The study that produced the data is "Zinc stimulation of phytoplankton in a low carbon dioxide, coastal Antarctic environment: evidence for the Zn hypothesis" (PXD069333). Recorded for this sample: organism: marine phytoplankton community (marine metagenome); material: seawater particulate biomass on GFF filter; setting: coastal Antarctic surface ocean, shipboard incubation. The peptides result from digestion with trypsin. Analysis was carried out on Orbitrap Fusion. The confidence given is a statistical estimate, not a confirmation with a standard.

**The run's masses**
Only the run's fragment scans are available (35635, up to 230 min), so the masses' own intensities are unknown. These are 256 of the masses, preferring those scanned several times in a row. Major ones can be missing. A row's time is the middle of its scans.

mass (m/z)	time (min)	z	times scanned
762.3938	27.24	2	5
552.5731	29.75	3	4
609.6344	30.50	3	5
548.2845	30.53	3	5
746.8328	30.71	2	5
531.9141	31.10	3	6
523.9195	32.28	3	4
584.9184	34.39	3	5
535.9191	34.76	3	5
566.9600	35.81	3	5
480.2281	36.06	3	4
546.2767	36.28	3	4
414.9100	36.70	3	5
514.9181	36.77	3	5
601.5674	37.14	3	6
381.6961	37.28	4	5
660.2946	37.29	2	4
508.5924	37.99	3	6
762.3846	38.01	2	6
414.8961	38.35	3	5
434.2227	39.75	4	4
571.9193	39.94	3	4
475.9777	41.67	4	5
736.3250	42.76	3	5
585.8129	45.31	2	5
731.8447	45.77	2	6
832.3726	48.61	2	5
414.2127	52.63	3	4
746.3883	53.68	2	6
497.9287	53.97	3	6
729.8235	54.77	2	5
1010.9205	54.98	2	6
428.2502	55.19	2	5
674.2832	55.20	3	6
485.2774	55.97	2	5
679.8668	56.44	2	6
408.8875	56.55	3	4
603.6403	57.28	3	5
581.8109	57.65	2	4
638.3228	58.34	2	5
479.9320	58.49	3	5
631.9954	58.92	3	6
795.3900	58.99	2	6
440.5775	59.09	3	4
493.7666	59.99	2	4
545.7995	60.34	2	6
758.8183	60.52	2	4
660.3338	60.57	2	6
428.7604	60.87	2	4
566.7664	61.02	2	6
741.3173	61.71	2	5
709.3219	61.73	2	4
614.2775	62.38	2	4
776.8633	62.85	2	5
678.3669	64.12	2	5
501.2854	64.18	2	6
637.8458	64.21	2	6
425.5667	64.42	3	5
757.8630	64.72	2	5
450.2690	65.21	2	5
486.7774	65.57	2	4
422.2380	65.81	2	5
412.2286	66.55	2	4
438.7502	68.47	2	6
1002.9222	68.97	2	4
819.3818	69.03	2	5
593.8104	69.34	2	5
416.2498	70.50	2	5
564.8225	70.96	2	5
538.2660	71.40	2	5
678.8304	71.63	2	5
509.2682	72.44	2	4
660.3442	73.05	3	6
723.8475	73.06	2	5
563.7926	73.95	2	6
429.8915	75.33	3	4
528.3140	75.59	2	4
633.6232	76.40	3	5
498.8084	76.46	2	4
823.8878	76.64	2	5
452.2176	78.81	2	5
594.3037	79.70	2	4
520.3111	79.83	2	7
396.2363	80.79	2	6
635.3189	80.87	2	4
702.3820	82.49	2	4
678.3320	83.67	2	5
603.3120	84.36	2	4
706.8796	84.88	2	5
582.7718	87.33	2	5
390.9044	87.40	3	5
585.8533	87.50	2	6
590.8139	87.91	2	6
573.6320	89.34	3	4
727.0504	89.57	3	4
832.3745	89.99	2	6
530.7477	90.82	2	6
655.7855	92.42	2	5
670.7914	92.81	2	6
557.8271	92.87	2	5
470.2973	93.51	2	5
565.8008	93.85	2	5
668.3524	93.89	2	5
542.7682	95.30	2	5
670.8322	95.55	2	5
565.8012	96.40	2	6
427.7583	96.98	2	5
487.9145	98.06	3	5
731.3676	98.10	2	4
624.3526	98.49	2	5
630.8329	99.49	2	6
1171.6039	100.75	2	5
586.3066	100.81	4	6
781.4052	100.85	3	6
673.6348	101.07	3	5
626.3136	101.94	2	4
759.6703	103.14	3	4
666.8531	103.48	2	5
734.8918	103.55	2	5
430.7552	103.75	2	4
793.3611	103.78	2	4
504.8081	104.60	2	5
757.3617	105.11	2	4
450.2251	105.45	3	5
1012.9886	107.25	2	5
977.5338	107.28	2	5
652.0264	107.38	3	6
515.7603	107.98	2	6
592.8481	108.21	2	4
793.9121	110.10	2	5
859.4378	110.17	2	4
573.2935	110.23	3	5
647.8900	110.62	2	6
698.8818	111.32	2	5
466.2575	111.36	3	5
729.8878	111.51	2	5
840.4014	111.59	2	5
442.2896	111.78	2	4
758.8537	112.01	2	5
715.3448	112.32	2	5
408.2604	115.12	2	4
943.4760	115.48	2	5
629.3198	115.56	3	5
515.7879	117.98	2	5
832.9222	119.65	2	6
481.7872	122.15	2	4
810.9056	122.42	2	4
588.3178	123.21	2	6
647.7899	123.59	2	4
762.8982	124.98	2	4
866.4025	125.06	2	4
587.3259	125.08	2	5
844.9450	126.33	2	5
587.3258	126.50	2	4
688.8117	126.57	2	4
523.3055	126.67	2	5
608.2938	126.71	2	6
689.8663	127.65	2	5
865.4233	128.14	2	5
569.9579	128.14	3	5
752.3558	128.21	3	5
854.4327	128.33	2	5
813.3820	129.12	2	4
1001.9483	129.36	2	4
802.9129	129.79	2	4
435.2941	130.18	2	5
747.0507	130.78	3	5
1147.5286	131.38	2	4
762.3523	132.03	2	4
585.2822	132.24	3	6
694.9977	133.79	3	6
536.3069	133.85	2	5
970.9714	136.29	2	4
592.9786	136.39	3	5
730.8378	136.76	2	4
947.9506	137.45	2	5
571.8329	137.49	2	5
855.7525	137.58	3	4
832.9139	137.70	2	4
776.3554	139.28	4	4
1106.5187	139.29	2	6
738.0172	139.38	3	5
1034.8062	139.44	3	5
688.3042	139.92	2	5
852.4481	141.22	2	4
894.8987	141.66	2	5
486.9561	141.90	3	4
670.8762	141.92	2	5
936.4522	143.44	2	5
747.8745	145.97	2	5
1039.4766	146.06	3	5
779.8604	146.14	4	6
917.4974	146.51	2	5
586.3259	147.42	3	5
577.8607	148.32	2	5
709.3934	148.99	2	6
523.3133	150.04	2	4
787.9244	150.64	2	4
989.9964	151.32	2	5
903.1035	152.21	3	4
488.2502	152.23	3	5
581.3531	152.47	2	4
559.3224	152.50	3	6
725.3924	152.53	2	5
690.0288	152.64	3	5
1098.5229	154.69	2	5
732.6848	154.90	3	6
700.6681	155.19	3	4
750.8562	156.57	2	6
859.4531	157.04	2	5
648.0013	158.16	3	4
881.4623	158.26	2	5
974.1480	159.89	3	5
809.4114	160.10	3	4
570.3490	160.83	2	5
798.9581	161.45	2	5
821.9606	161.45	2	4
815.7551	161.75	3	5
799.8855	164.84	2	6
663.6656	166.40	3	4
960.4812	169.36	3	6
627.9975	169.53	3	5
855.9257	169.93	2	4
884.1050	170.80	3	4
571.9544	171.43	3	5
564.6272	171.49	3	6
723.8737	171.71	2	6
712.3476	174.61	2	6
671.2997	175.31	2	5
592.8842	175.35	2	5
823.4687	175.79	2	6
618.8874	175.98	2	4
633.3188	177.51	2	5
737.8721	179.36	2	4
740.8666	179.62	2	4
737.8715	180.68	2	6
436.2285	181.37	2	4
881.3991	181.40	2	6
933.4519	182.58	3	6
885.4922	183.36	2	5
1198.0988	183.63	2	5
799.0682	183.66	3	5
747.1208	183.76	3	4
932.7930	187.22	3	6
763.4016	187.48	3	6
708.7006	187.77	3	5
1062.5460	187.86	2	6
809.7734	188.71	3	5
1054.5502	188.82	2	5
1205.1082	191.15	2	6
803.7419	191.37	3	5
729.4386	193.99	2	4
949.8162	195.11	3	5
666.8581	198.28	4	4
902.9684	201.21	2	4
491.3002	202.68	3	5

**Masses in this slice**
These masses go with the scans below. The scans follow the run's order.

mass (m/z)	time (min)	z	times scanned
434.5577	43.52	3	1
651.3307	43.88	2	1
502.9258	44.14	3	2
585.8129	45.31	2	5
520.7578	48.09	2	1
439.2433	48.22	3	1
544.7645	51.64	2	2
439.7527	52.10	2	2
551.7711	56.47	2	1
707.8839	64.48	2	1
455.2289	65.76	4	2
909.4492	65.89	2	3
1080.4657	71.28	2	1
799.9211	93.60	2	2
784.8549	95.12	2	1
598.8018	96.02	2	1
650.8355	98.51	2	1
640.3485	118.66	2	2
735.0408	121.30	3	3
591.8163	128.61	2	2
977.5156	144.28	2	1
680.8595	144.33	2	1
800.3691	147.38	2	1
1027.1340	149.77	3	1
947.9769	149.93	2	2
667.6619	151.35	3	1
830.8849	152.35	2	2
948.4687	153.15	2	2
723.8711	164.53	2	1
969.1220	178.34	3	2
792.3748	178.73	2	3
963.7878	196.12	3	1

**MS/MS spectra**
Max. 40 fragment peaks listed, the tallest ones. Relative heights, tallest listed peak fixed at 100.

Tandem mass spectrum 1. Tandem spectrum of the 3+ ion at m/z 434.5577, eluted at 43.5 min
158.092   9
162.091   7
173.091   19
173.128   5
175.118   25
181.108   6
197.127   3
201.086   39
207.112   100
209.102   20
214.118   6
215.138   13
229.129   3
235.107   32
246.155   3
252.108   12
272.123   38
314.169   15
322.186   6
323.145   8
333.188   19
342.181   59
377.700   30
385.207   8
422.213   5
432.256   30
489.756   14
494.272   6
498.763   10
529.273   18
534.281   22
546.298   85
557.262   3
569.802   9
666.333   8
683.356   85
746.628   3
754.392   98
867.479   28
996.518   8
Explained peaks:
y1-NH3	158.092
int. AE-CO	173.091
y1	175.118
int. AH-CO	181.108
int. AE	201.086
a2	207.112
int. AH	209.102
int. NV	214.118
y2-NH3	229.129
b2	235.107
y2	246.155
int. HN	252.108
int. AAE	272.123
int. AEI	314.169
int. IAH	322.186
int. AHN	323.145
y3	333.188
y6 2+	342.181
y7 2+	377.700
int. AAEI	385.207
int. AHNV	422.213
y4	432.256
y9-H2O 2+	489.756
y9 2+	498.763
y5-NH3	529.273
y10 2+	534.281
y5	546.298
y11 2+	569.802
y6-NH3	666.333
y6	683.356
y7	754.392
y8	867.479
y9	996.518
Best candidate: YAAEIAHNVSAR 99%

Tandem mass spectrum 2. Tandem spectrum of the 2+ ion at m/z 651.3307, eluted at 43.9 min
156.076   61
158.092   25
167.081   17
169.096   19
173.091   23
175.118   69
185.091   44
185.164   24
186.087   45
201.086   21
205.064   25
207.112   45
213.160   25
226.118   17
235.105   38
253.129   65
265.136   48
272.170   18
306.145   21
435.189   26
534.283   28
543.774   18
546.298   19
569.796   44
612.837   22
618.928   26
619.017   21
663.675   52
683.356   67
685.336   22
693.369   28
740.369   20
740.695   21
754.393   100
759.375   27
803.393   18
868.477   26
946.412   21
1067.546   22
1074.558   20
The same neutral mass as scan 1, in a different charge state and at about the same time. Recurring here: scan 1's b2, y1, y5, y6, y7, y10 2+ and y11 2+.
Explained peaks:
y1-NH3	158.092
y1	175.118
a2	207.112
b2	235.105
b3	306.145
b4	435.189
y10 2+	534.283
y5	546.298
y11 2+	569.796
y6	683.356
y7	754.393
y10	1067.546
Best candidate: YAAEIAHNVSAR 99%

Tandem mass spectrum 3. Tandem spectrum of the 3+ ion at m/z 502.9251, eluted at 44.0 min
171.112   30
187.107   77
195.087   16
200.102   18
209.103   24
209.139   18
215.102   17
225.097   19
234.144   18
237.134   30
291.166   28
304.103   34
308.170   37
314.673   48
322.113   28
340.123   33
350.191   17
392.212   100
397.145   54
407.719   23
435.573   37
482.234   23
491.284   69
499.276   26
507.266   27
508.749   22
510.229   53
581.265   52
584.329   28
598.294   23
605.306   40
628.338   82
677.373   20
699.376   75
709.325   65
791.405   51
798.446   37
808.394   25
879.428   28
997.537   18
Explained peaks:
int. GI	171.112
int. HG	195.087
int. AQ	200.102
int. AH	209.103
int. HV-CO	209.139
int. SH	225.097
y2	234.144
int. HV	237.134
y3	291.166
int. HGI	308.170
y6 2+	314.673
b3-H2O	322.113
b3	340.123
y7 2+	350.191
y4	392.212
b4	397.145
y13 3+	435.573
a5	482.234
y5	491.284
y10 2+	499.276
b10 2+	508.749
b5	510.229
b6	581.265
y12 2+	584.329
y6	628.338
y7	699.376
b7	709.325
y8	798.446
b8	808.394
b9	879.428
y10	997.537
Best candidate: DSHGIAQVAHVTGSK 99%

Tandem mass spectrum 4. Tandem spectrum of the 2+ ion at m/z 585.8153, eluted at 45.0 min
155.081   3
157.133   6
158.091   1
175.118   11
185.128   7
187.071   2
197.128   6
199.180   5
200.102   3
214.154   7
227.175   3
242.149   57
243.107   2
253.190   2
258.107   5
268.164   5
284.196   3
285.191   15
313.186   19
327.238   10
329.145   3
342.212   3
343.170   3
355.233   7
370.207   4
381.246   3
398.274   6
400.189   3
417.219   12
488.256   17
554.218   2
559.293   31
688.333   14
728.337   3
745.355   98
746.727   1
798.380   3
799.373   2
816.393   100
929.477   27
Explained peaks:
int. LA-CO	157.133
y1-NH3	158.091
y1	175.118
int. LA	185.128
int. AD	187.071
int. LL-CO	199.180
int. AAG	200.102
a2	214.154
int. LL	227.175
b2	242.149
int. ADA	258.107
int. LAAG	313.186
a3	327.238
y3-NH3	343.170
b3	355.233
y9-NH3 2+	400.189
y8-NH3	728.337
y8	745.355
y9-H2O	798.380
y9-NH3	799.373
y9	816.393
y10	929.477
Best candidate: QLLAAGADANAR 85%

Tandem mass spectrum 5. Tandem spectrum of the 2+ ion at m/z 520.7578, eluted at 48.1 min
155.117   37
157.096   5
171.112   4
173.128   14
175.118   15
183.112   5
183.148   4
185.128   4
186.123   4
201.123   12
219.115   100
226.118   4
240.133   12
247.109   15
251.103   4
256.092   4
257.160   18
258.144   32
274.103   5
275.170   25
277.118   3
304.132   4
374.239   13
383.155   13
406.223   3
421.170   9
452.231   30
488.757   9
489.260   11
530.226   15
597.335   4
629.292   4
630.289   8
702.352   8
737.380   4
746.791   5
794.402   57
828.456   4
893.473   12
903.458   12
Explained peaks:
int. VG	157.096
b2-CH4SO	183.112
a2	219.115
b3-CH4SO	240.133
b2	247.109
int. GSE-H2O	256.092
y2-H2O	257.160
y2-NH3	258.144
int. GSE	274.103
y2	275.170
int. EF	277.118
b3	304.132
y3	374.239
int. GSEF	421.170
p-CH4SO 2+	488.757
p-CH4SO 2+ isotope	489.260
y6	737.380
y7	794.402
y8	893.473
Best candidate: M(ox)VGSEFVQK 85%

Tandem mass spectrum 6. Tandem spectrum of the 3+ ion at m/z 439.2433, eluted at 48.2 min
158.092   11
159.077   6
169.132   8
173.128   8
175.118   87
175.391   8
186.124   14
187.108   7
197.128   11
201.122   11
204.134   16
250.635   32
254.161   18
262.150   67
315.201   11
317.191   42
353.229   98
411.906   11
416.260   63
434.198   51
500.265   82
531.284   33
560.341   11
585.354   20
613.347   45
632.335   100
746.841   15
Explained peaks:
y1-NH3	158.092
int. PV-CO	169.132
y1	175.118
int. PV	197.128
b4 2+	250.635
b2	254.161
y3	317.191
b3	353.229
y4	416.260
b4	500.265
y5	531.284
a5	585.354
b5	613.347
y6	632.335
Best candidate: RPVM(ox)IATDVAAR 99%

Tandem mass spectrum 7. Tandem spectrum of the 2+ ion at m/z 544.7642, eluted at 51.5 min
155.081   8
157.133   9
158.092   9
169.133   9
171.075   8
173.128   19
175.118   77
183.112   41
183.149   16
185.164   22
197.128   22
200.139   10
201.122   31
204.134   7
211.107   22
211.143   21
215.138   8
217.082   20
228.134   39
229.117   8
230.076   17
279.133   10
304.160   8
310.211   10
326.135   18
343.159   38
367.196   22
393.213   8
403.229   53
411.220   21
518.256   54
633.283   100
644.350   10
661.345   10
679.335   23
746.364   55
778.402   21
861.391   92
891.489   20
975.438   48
Explained peaks:
y1-NH3	158.092
y1	175.118
a2	200.139
int. DI-CO	201.122
b2-NH3	211.107
b2	228.134
int. DI	229.117
int. ND	230.076
y2	304.160
b3-NH3	326.135
b3	343.159
y3	403.229
y4	518.256
y5	633.283
y6	746.364
y7	861.391
y8	975.438
Best candidate: LNDIDDVER 99%

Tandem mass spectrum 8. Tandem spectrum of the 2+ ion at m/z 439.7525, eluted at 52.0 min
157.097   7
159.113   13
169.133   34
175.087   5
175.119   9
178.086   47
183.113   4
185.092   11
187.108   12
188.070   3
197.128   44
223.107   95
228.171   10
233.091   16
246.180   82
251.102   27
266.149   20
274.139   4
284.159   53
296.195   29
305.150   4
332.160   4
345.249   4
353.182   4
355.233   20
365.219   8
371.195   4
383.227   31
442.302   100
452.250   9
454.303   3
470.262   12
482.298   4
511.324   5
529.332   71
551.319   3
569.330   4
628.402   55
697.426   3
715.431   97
Explained peaks:
int. SP-CO	157.097
int. SV-CO	159.113
int. PV-CO	169.133
int. SP	185.092
int. SV	187.108
int. PV	197.128
a2	223.107
y2-H2O	228.171
b2-H2O	233.091
y2	246.180
b2	251.102
int. VSP-H2O	266.149
int. SVS	274.139
int. VSP	284.159
int. PVV	296.195
b3-H2O	332.160
y3	345.249
int. SVSP	371.195
int. VSPV	383.227
y4	442.302
y5-H2O	511.324
y5	529.332
y6	628.402
y7-H2O	697.426
y7	715.431
Best candidate: YSVSPVVK 99%

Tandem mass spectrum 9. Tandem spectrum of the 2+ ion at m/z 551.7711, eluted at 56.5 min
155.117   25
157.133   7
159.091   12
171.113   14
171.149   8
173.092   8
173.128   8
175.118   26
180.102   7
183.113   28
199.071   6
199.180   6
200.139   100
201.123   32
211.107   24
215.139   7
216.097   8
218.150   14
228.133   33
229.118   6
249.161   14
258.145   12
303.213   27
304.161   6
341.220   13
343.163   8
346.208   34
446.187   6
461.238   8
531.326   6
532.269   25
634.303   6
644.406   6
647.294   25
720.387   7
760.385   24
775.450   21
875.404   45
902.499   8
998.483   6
Explained peaks: none
Best candidate: no peptide assigned

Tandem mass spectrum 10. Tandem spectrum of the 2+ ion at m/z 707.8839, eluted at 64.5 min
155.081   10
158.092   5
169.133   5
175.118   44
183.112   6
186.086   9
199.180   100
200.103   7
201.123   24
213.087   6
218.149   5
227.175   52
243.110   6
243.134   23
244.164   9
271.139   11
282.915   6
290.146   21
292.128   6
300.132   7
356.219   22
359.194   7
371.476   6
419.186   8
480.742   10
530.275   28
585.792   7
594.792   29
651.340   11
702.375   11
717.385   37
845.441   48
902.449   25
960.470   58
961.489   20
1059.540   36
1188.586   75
Explained peaks: none
Best candidate: unassigned

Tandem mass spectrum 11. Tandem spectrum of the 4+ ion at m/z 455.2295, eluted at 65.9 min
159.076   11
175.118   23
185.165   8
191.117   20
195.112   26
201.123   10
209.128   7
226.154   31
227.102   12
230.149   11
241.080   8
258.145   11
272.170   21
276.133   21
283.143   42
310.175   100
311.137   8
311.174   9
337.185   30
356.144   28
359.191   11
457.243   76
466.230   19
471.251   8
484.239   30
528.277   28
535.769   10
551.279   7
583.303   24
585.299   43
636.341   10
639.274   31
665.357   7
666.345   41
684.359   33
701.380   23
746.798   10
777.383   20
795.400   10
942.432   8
Explained peaks:
int. VT	201.123
b2-NH3	209.128
b2	226.154
int. PE	227.102
int. TK	230.149
int. KE	258.145
int. GAF	276.133
int. FY-CO	283.143
y2	310.175
int. FY	311.137
b3-H2O	337.185
int. PEE	356.144
int. TKE	359.191
y3	457.243
b4-H2O	466.230
b8 2+	471.251
b4	484.239
y4	528.277
b9 2+	535.769
b5	583.303
y5	585.299
b6-H2O	666.345
b6	684.359
Best candidate: KPEEVTKEEYGAFYK 99%

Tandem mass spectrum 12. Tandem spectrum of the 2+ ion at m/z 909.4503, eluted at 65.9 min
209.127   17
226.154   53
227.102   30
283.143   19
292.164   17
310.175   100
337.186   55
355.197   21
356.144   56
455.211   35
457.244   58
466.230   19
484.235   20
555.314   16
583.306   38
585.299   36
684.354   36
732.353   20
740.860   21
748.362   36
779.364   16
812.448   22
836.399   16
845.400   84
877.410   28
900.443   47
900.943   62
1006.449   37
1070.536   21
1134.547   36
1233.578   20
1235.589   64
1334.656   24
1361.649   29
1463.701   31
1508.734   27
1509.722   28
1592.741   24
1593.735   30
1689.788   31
Same neutral mass as scan 11, at another charge and at about the same time. Recurring here: that scan's b2, b4, b5, b6, y2, y3 and y5.
Explained peaks:
b2-NH3	209.127
b2	226.154
int. PE	227.102
y2-H2O	292.164
y2	310.175
b3-H2O	337.186
b3	355.197
int. PEE	356.144
int. PEEV	455.211
y3	457.244
b4-H2O	466.230
b4	484.235
a5	555.314
b5	583.306
y5	585.299
b6	684.354
y12 2+	732.353
y6	748.362
b7	812.448
b14 2+	836.399
y14 2+	845.400
y7	877.410
p-H2O 2+	900.443
p-NH3 2+	900.943
y8	1006.449
b9	1070.536
y9	1134.547
y10	1235.589
y11	1334.656
b12	1361.649
y12	1463.701
b13	1508.734
y13	1592.741
y13 isotope	1593.735
y14	1689.788
Best candidate: KPEEVTKEEYGAFYK 99%

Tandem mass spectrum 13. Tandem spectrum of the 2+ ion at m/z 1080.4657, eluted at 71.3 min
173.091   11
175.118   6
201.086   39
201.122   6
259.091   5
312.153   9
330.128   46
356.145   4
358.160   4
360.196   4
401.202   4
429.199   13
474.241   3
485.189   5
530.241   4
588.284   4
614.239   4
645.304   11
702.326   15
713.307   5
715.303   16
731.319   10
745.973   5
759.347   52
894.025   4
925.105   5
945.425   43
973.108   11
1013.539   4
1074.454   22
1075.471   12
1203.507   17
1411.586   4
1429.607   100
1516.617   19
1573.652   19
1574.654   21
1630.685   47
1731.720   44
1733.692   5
Explained peaks:
a2	173.091
y1	175.118
b2	201.086
int. VT	201.122
int. EE	259.091
b3	330.128
int. PEE	356.145
int. EEV	358.160
y4	360.196
a4	401.202
b4	429.199
y6	474.241
int. PEEE	485.189
b5	530.241
y8	588.284
y9	645.304
y10	702.326
b8-H2O	713.307
y16 2+	715.303
b8	731.319
y11	759.347
y12	945.425
y13	1074.454
y14	1203.507
y16-H2O	1411.586
y16	1429.607
y17	1516.617
y18	1573.652
y18 isotope	1574.654
y19	1630.685
y20	1731.720
Best candidate: AEEVTGGSPEEEWGGGGGGGGGAR 99%

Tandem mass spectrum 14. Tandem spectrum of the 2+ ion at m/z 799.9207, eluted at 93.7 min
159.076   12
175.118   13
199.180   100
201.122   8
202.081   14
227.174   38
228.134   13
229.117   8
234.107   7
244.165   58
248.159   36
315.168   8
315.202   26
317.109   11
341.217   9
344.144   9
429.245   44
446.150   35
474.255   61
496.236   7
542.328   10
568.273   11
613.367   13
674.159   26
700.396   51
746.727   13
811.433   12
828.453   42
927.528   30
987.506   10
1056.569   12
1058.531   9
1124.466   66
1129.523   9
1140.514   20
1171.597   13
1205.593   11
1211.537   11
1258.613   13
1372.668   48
Explained peaks:
int. SA	159.076
a2	199.180
int. EV-CO	201.122
int. NS	202.081
b2	227.174
int. IN	228.134
int. EV	229.117
y2	244.165
int. INS	315.168
y3	315.202
int. NSD	317.109
b3	341.217
int. DEV	344.144
y4	429.245
int. NSDE	446.150
y5	542.328
y6	613.367
y7	700.396
y8-NH3	811.433
y8	828.453
y9	927.528
y10	1056.569
y11	1171.597
y12	1258.613
y13	1372.668
Best candidate: IINSDEVQSALNAPK 75%

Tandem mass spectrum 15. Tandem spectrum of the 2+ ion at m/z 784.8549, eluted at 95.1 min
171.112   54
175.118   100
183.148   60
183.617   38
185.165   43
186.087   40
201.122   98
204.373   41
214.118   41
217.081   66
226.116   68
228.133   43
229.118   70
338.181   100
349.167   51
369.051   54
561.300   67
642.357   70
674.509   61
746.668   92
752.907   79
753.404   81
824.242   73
Explained peaks: none
Best candidate: unassigned

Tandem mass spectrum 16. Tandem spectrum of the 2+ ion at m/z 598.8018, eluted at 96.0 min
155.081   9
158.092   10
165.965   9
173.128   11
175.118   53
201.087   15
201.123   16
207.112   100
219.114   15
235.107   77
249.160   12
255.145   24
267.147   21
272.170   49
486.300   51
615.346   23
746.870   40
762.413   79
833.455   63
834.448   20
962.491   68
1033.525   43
Explained peaks: none
Best candidate: not identified

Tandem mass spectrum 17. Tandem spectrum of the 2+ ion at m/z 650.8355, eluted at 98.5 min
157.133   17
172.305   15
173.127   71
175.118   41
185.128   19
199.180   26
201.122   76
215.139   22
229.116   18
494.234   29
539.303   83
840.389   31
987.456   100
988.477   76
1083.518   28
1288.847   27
Explained peaks:
a2	173.127
y1	175.118
b2	201.122
y9 2+	494.234
y5	539.303
y8	840.389
y9	987.456
y10-NH3	1083.518
Best candidate: ISIFDADHVGAR 90%

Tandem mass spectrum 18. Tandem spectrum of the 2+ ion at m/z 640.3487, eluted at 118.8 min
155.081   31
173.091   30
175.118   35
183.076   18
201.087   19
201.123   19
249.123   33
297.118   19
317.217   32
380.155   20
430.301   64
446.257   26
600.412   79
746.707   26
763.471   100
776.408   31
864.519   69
Explained peaks:
a2	173.091
b2-H2O	183.076
b2	201.087
b3-H2O	297.118
y3	317.217
y4	430.301
y6	600.412
y7	763.471
y8	864.519
Best candidate: EANTTYGILGIK 99%

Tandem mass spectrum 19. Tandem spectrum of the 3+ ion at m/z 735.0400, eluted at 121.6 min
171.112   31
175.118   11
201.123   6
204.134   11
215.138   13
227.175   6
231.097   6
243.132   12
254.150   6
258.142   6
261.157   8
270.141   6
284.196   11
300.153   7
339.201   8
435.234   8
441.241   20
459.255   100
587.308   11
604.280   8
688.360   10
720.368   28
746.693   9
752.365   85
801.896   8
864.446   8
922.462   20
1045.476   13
Explained peaks:
b2	171.112
int. SL	201.123
y2	204.134
int. LE-CO	215.138
int. ET	231.097
int. LE	243.132
b3	284.196
int. GLE	300.153
int. PSLH	435.234
y5-H2O	441.241
y5	459.255
y7	587.308
y8	688.360
y15-CH4SO 2+	720.368
y15 2+	752.365
y16 2+	801.896
y10	922.462
Best candidate: LGLETSVPSLHM(ox)SFTGAPGTGK 90%

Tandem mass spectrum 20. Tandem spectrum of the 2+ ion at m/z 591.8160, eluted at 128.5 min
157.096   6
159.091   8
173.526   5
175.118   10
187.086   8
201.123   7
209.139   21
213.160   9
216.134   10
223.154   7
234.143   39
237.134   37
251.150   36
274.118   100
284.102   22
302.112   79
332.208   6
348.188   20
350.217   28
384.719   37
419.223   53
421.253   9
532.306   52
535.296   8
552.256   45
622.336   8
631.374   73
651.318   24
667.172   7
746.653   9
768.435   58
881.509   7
Explained peaks:
W immonium	159.091
int. HV-CO	209.139
int. VI	213.160
y2-H2O	216.134
int. LH-CO	223.154
y2	234.143
int. HV	237.134
int. LH	251.150
a2	274.118
b2-H2O	284.102
b2	302.112
y3	348.188
int. LHV	350.217
y7 2+	384.719
y4	419.223
int. HVIA	421.253
y5	532.306
b4	552.256
y6	631.374
b5	651.318
y7	768.435
y8	881.509
Best candidate: DWLHVIANSK 99%

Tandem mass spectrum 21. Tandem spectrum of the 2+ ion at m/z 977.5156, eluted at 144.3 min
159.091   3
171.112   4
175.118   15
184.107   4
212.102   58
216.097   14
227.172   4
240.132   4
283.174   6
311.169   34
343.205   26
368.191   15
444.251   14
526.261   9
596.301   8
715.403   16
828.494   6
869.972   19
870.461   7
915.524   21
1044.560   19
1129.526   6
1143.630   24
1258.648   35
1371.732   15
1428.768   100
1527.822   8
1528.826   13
Explained peaks:
int. GL	171.112
y1	175.118
int. NP-CO	184.107
int. NP	212.102
b2	216.097
int. PNV	311.169
y3	343.205
int. PNVG	368.191
y4	444.251
b5	526.261
int. PNVGLD	596.301
y7	715.403
y8	828.494
y17 2+	869.972
y9	915.524
y10	1044.560
y11	1143.630
y12	1258.648
y13	1371.732
y14	1428.768
y15	1527.822
y15 isotope	1528.826
Best candidate: TNPNVGLDVESLSLATPAR 99%

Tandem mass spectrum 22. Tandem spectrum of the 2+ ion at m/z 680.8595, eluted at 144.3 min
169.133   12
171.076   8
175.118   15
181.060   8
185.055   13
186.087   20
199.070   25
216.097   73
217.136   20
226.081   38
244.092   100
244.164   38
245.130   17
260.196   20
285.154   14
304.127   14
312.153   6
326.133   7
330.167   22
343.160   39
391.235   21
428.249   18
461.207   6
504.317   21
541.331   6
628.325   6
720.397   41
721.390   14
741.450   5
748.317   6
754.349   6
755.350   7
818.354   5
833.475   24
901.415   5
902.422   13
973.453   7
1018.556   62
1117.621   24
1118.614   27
Explained peaks:
int. GQ	186.087
a2	216.097
int. LM-CO	217.136
b2-H2O	226.081
b2	244.092
int. LM	245.130
y2	260.196
int. VGQ	285.154
int. ISE-H2O	312.153
b3-NH3	326.133
int. ISE	330.167
b3	343.160
y3	391.235
int. SELM	461.207
y4	504.317
y6	720.397
y7	833.475
y9	1018.556
y10	1117.621
Best candidate: NEVGQISELMLK 99%

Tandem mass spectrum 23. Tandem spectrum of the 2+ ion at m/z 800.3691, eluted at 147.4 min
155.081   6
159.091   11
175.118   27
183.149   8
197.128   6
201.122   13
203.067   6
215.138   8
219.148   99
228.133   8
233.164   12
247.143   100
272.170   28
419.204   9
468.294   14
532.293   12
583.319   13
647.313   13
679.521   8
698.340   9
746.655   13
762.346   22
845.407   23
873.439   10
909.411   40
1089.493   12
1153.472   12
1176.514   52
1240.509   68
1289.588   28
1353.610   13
Explained peaks:
y1	175.118
int. IS	201.122
int. SD	203.067
a2	219.148
b2	247.143
y2	272.170
y3	419.204
y4-CH4SO	468.294
y4	532.293
y5-CH4SO	583.319
y5	647.313
y6-CH4SO	698.340
y6	762.346
y7-CH4SO	845.407
y7	909.411
y9	1153.472
y10-CH4SO	1176.514
y10	1240.509
y11-CH4SO	1289.588
y11	1353.610
Best candidate: VFISDEFDDLM(ox)PR 99%

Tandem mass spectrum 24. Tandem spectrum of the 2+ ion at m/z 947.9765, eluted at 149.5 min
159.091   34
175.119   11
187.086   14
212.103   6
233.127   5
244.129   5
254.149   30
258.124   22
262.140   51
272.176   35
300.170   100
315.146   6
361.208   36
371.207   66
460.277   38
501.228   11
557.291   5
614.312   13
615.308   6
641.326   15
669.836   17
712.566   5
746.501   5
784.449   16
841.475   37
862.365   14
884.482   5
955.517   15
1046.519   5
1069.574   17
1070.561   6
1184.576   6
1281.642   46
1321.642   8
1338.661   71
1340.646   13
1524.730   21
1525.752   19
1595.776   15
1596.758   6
Explained peaks:
W immonium	159.091
int. PN	212.103
y2-H2O	244.129
int. WA	258.124
y2	262.140
a2	272.176
b2	300.170
int. AWG	315.146
y3	361.208
b3	371.207
y4	460.277
b4	557.291
b5	614.312
y12 2+	641.326
y13 2+	669.836
y7	784.449
y8	841.475
y9	955.517
y10	1069.574
y11	1184.576
y12	1281.642
y13-NH3	1321.642
y13	1338.661
y14	1524.730
y15	1595.776
Best candidate: IWAWGPDNNGPNIVVDK 99%

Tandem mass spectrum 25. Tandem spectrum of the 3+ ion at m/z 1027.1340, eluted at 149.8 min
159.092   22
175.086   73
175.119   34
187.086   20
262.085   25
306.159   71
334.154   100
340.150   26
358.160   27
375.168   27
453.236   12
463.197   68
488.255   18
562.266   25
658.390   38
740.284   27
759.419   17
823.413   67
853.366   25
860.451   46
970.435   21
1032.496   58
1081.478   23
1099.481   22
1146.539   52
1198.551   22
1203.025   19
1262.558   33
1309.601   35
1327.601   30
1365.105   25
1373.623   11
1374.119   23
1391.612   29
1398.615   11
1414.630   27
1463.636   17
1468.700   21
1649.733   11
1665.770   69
Explained peaks:
W immonium	159.092
y1	175.119
a2	306.159
b2	334.154
b3	463.197
b4	562.266
y5	658.390
y7	860.451
y9	1032.496
y10	1146.539
y22 2+	1203.025
y11	1309.601
y25-NH3 2+	1365.105
y25 2+	1373.623
y25 2+ isotope	1374.119
Best candidate: FWEVISDEHGIDP(ox)TGAYNGDSDLQLER 20% or FWEVISDEH(ox)GIDPTGAYNGDSDLQLER 15%

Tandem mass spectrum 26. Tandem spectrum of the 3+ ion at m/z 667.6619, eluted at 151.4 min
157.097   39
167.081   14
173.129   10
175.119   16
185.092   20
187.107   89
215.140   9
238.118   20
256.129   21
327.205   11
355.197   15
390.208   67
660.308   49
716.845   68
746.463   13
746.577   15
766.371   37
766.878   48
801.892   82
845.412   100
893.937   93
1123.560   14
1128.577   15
Explained peaks:
int. PS-CO	157.097
int. PS-H2O	167.081
y1	175.119
int. PS	185.092
a2	187.107
int. IT	215.140
int. PSA-H2O	238.118
int. PSA	256.129
int. VPSA	355.197
y3	390.208
y11 2+	660.308
y12 2+	716.845
y13 2+	766.371
y13 2+ isotope	766.878
y14 2+	801.892
y15 2+	845.412
y16 2+	893.937
Best candidate: DVPSAVITVPAYFNDSQR and a sodium ion in place of a proton (+21.982 Da), position not fixed by the fragments 40%

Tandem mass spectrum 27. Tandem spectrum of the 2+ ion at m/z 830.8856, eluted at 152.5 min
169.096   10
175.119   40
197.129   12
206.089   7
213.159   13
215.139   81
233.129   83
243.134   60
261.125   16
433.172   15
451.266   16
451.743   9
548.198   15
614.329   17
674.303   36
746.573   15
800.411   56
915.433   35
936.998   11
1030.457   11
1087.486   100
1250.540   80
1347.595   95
Explained peaks:
int. AP	169.096
y1	175.119
a2	215.139
int. PY-CO	233.129
b2	243.134
int. PY	261.125
int. PYGD	433.172
y3	451.266
int. PYGDD	548.198
y4	614.329
y10 2+	674.303
y5	800.411
y6	915.433
y7	1030.457
y8	1087.486
y9	1250.540
y10	1347.595
Best candidate: ELAPYGDDWYYIR 99%

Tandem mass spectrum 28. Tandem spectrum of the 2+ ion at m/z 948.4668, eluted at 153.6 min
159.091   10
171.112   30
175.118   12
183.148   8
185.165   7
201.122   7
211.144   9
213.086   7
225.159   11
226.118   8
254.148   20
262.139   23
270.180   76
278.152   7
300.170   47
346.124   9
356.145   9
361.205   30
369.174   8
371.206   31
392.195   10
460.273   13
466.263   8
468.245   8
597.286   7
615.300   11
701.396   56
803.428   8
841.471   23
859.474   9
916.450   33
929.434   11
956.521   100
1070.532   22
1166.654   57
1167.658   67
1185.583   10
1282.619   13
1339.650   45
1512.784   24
Against scan 24, this peptide measures about 0.98 Da heavier. Recurring here: that scan's b2, b3, y2, y3, y4 and y8. Shifted by that mass: scan 24's y10 to 1070.532, y11 to 1185.583, y12 to 1282.619, y13 to 1339.650.
Explained peaks:
W immonium	159.091
int. PD	213.086
y2	262.139
b2	300.170
y3	361.205
b3	371.206
y4	460.273
y8	841.471
y9	956.521
y10	1070.532
y11	1185.583
y12	1282.619
y13	1339.650
Best candidate: IWAWGPDNN(deam)GPNIVVDK 90% or IWAWGPDN(deam)NGPNIVVDK 5%

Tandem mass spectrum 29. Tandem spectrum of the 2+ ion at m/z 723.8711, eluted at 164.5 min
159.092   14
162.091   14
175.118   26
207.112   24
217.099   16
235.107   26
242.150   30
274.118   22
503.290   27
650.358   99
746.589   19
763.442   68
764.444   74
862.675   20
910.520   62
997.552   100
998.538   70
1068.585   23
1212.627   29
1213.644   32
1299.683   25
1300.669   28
Explained peaks:
y1	175.118
a2	207.112
b2-H2O	217.099
b2	235.107
int. QL	242.150
b3-H2O	274.118
y4	503.290
y5	650.358
y6	763.442
y7	910.520
y8	997.552
y9	1068.585
y11	1212.627
y12	1299.683
Best candidate: FSGSASFIFSQLR 99%

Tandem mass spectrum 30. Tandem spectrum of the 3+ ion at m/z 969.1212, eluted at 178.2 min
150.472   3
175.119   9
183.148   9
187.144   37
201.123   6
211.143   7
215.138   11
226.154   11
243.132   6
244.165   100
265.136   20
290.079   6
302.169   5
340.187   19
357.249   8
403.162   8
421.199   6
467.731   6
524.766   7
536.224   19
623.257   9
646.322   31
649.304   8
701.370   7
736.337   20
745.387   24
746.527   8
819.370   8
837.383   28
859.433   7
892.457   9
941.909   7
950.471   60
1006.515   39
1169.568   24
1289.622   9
Explained peaks:
int. IP-CO	183.148
a2	187.144
int. IS	201.123
int. IP	211.143
b2	215.138
y2-H2O	226.154
int. LE	243.132
y2	244.165
int. C(cam)E	290.079
b3	302.169
int. PLE	340.187
y3	357.249
int. C(cam)EI	403.162
int. PWH	421.199
int. PWHD	536.224
y5	646.322
int. PWHDI	649.304
y6	745.387
b7-H2O	819.370
b7	837.383
y7	892.457
b8	950.471
y9	1169.568
Best candidate: TISPWHDIPLEAGDGM(ox)YNFVC(cam)EIPK 90%

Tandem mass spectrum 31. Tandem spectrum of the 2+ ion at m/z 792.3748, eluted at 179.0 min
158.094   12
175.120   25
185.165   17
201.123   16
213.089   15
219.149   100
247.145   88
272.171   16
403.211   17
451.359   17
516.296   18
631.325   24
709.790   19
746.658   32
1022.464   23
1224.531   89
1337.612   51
Relative to scan 23, this peptide measures about 15.99 Da lighter. The peaks in common include that scan's b2, y1 and y2. Moved by the same mass: that scan's y3 to 403.211, y4 to 516.296, y5 to 631.325, y10 to 1224.531, y11 to 1337.612.
Explained peaks:
y1-NH3	158.094
y1	175.120
int. IS	201.123
a2	219.149
b2	247.145
y2	272.171
y3	403.211
y4	516.296
y5	631.325
y8	1022.464
y10	1224.531
y11	1337.612
Best candidate: VFISDEFDDLMPR 99%

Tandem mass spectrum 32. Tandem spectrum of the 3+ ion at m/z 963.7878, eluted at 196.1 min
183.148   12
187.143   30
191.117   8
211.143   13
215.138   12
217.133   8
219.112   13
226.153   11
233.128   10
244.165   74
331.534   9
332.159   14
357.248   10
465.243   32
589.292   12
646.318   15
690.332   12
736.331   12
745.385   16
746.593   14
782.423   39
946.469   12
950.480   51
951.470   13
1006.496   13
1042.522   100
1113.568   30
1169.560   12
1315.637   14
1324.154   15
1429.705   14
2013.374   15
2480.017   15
Relative to scan 30, the neutral mass is about 16.00 Da lighter. Shared peaks include that scan's b2, b8, y2, y3, y5, y6 and y9.
Explained peaks:
a2	187.143
b2	215.138
y2-H2O	226.153
y2	244.165
y3	357.248
y5	646.318
y6	745.385
b8	950.480
y8	1006.496
y9	1169.560
Best candidate: TISPWHDIPLEAGDGMYNFVC(cam)EIPK 90%

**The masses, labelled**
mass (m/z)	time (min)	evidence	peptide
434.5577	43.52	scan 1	YAAEIAHNVSAR
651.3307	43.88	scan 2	YAAEIAHNVSAR
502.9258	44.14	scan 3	DSHGIAQVAHVTGSK
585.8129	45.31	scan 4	QLLAAGADANAR
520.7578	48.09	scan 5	M(ox)VGSEFVQK
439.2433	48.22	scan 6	RPVM(ox)IATDVAAR
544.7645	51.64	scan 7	LNDIDDVER
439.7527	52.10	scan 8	YSVSPVVK
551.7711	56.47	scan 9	not assigned
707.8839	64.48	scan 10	not assigned
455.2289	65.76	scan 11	KPEEVTKEEYGAFYK
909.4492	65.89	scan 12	KPEEVTKEEYGAFYK
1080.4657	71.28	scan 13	AEEVTGGSPEEEWGGGGGGGGGAR
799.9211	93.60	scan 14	IINSDEVQSALNAPK (uncertain)
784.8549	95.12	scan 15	not assigned
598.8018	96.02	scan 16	not assigned
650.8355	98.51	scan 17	ISIFDADHVGAR
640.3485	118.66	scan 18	EANTTYGILGIK
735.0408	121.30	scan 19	LGLETSVPSLHM(ox)SFTGAPGTGK
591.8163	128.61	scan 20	DWLHVIANSK
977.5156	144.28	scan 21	TNPNVGLDVESLSLATPAR
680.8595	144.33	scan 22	NEVGQISELMLK
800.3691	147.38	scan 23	VFISDEFDDLM(ox)PR
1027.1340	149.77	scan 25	FWEVISDEHGIDP(ox)TGAYNGDSDLQLER (only a guess)
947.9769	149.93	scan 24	IWAWGPDNNGPNIVVDK
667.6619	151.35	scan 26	DVPSAVITVPAYFNDSQR with a sodium ion in place of a proton (+21.982 Da) (unlocalised) (only a guess)
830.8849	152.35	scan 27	ELAPYGDDWYYIR
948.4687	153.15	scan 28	IWAWGPDNN(deam)GPNIVVDK (site uncertain)
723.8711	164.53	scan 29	FSGSASFIFSQLR
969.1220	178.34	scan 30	TISPWHDIPLEAGDGM(ox)YNFVC(cam)EIPK
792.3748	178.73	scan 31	VFISDEFDDLMPR
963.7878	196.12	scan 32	TISPWHDIPLEAGDGMYNFVC(cam)EIPK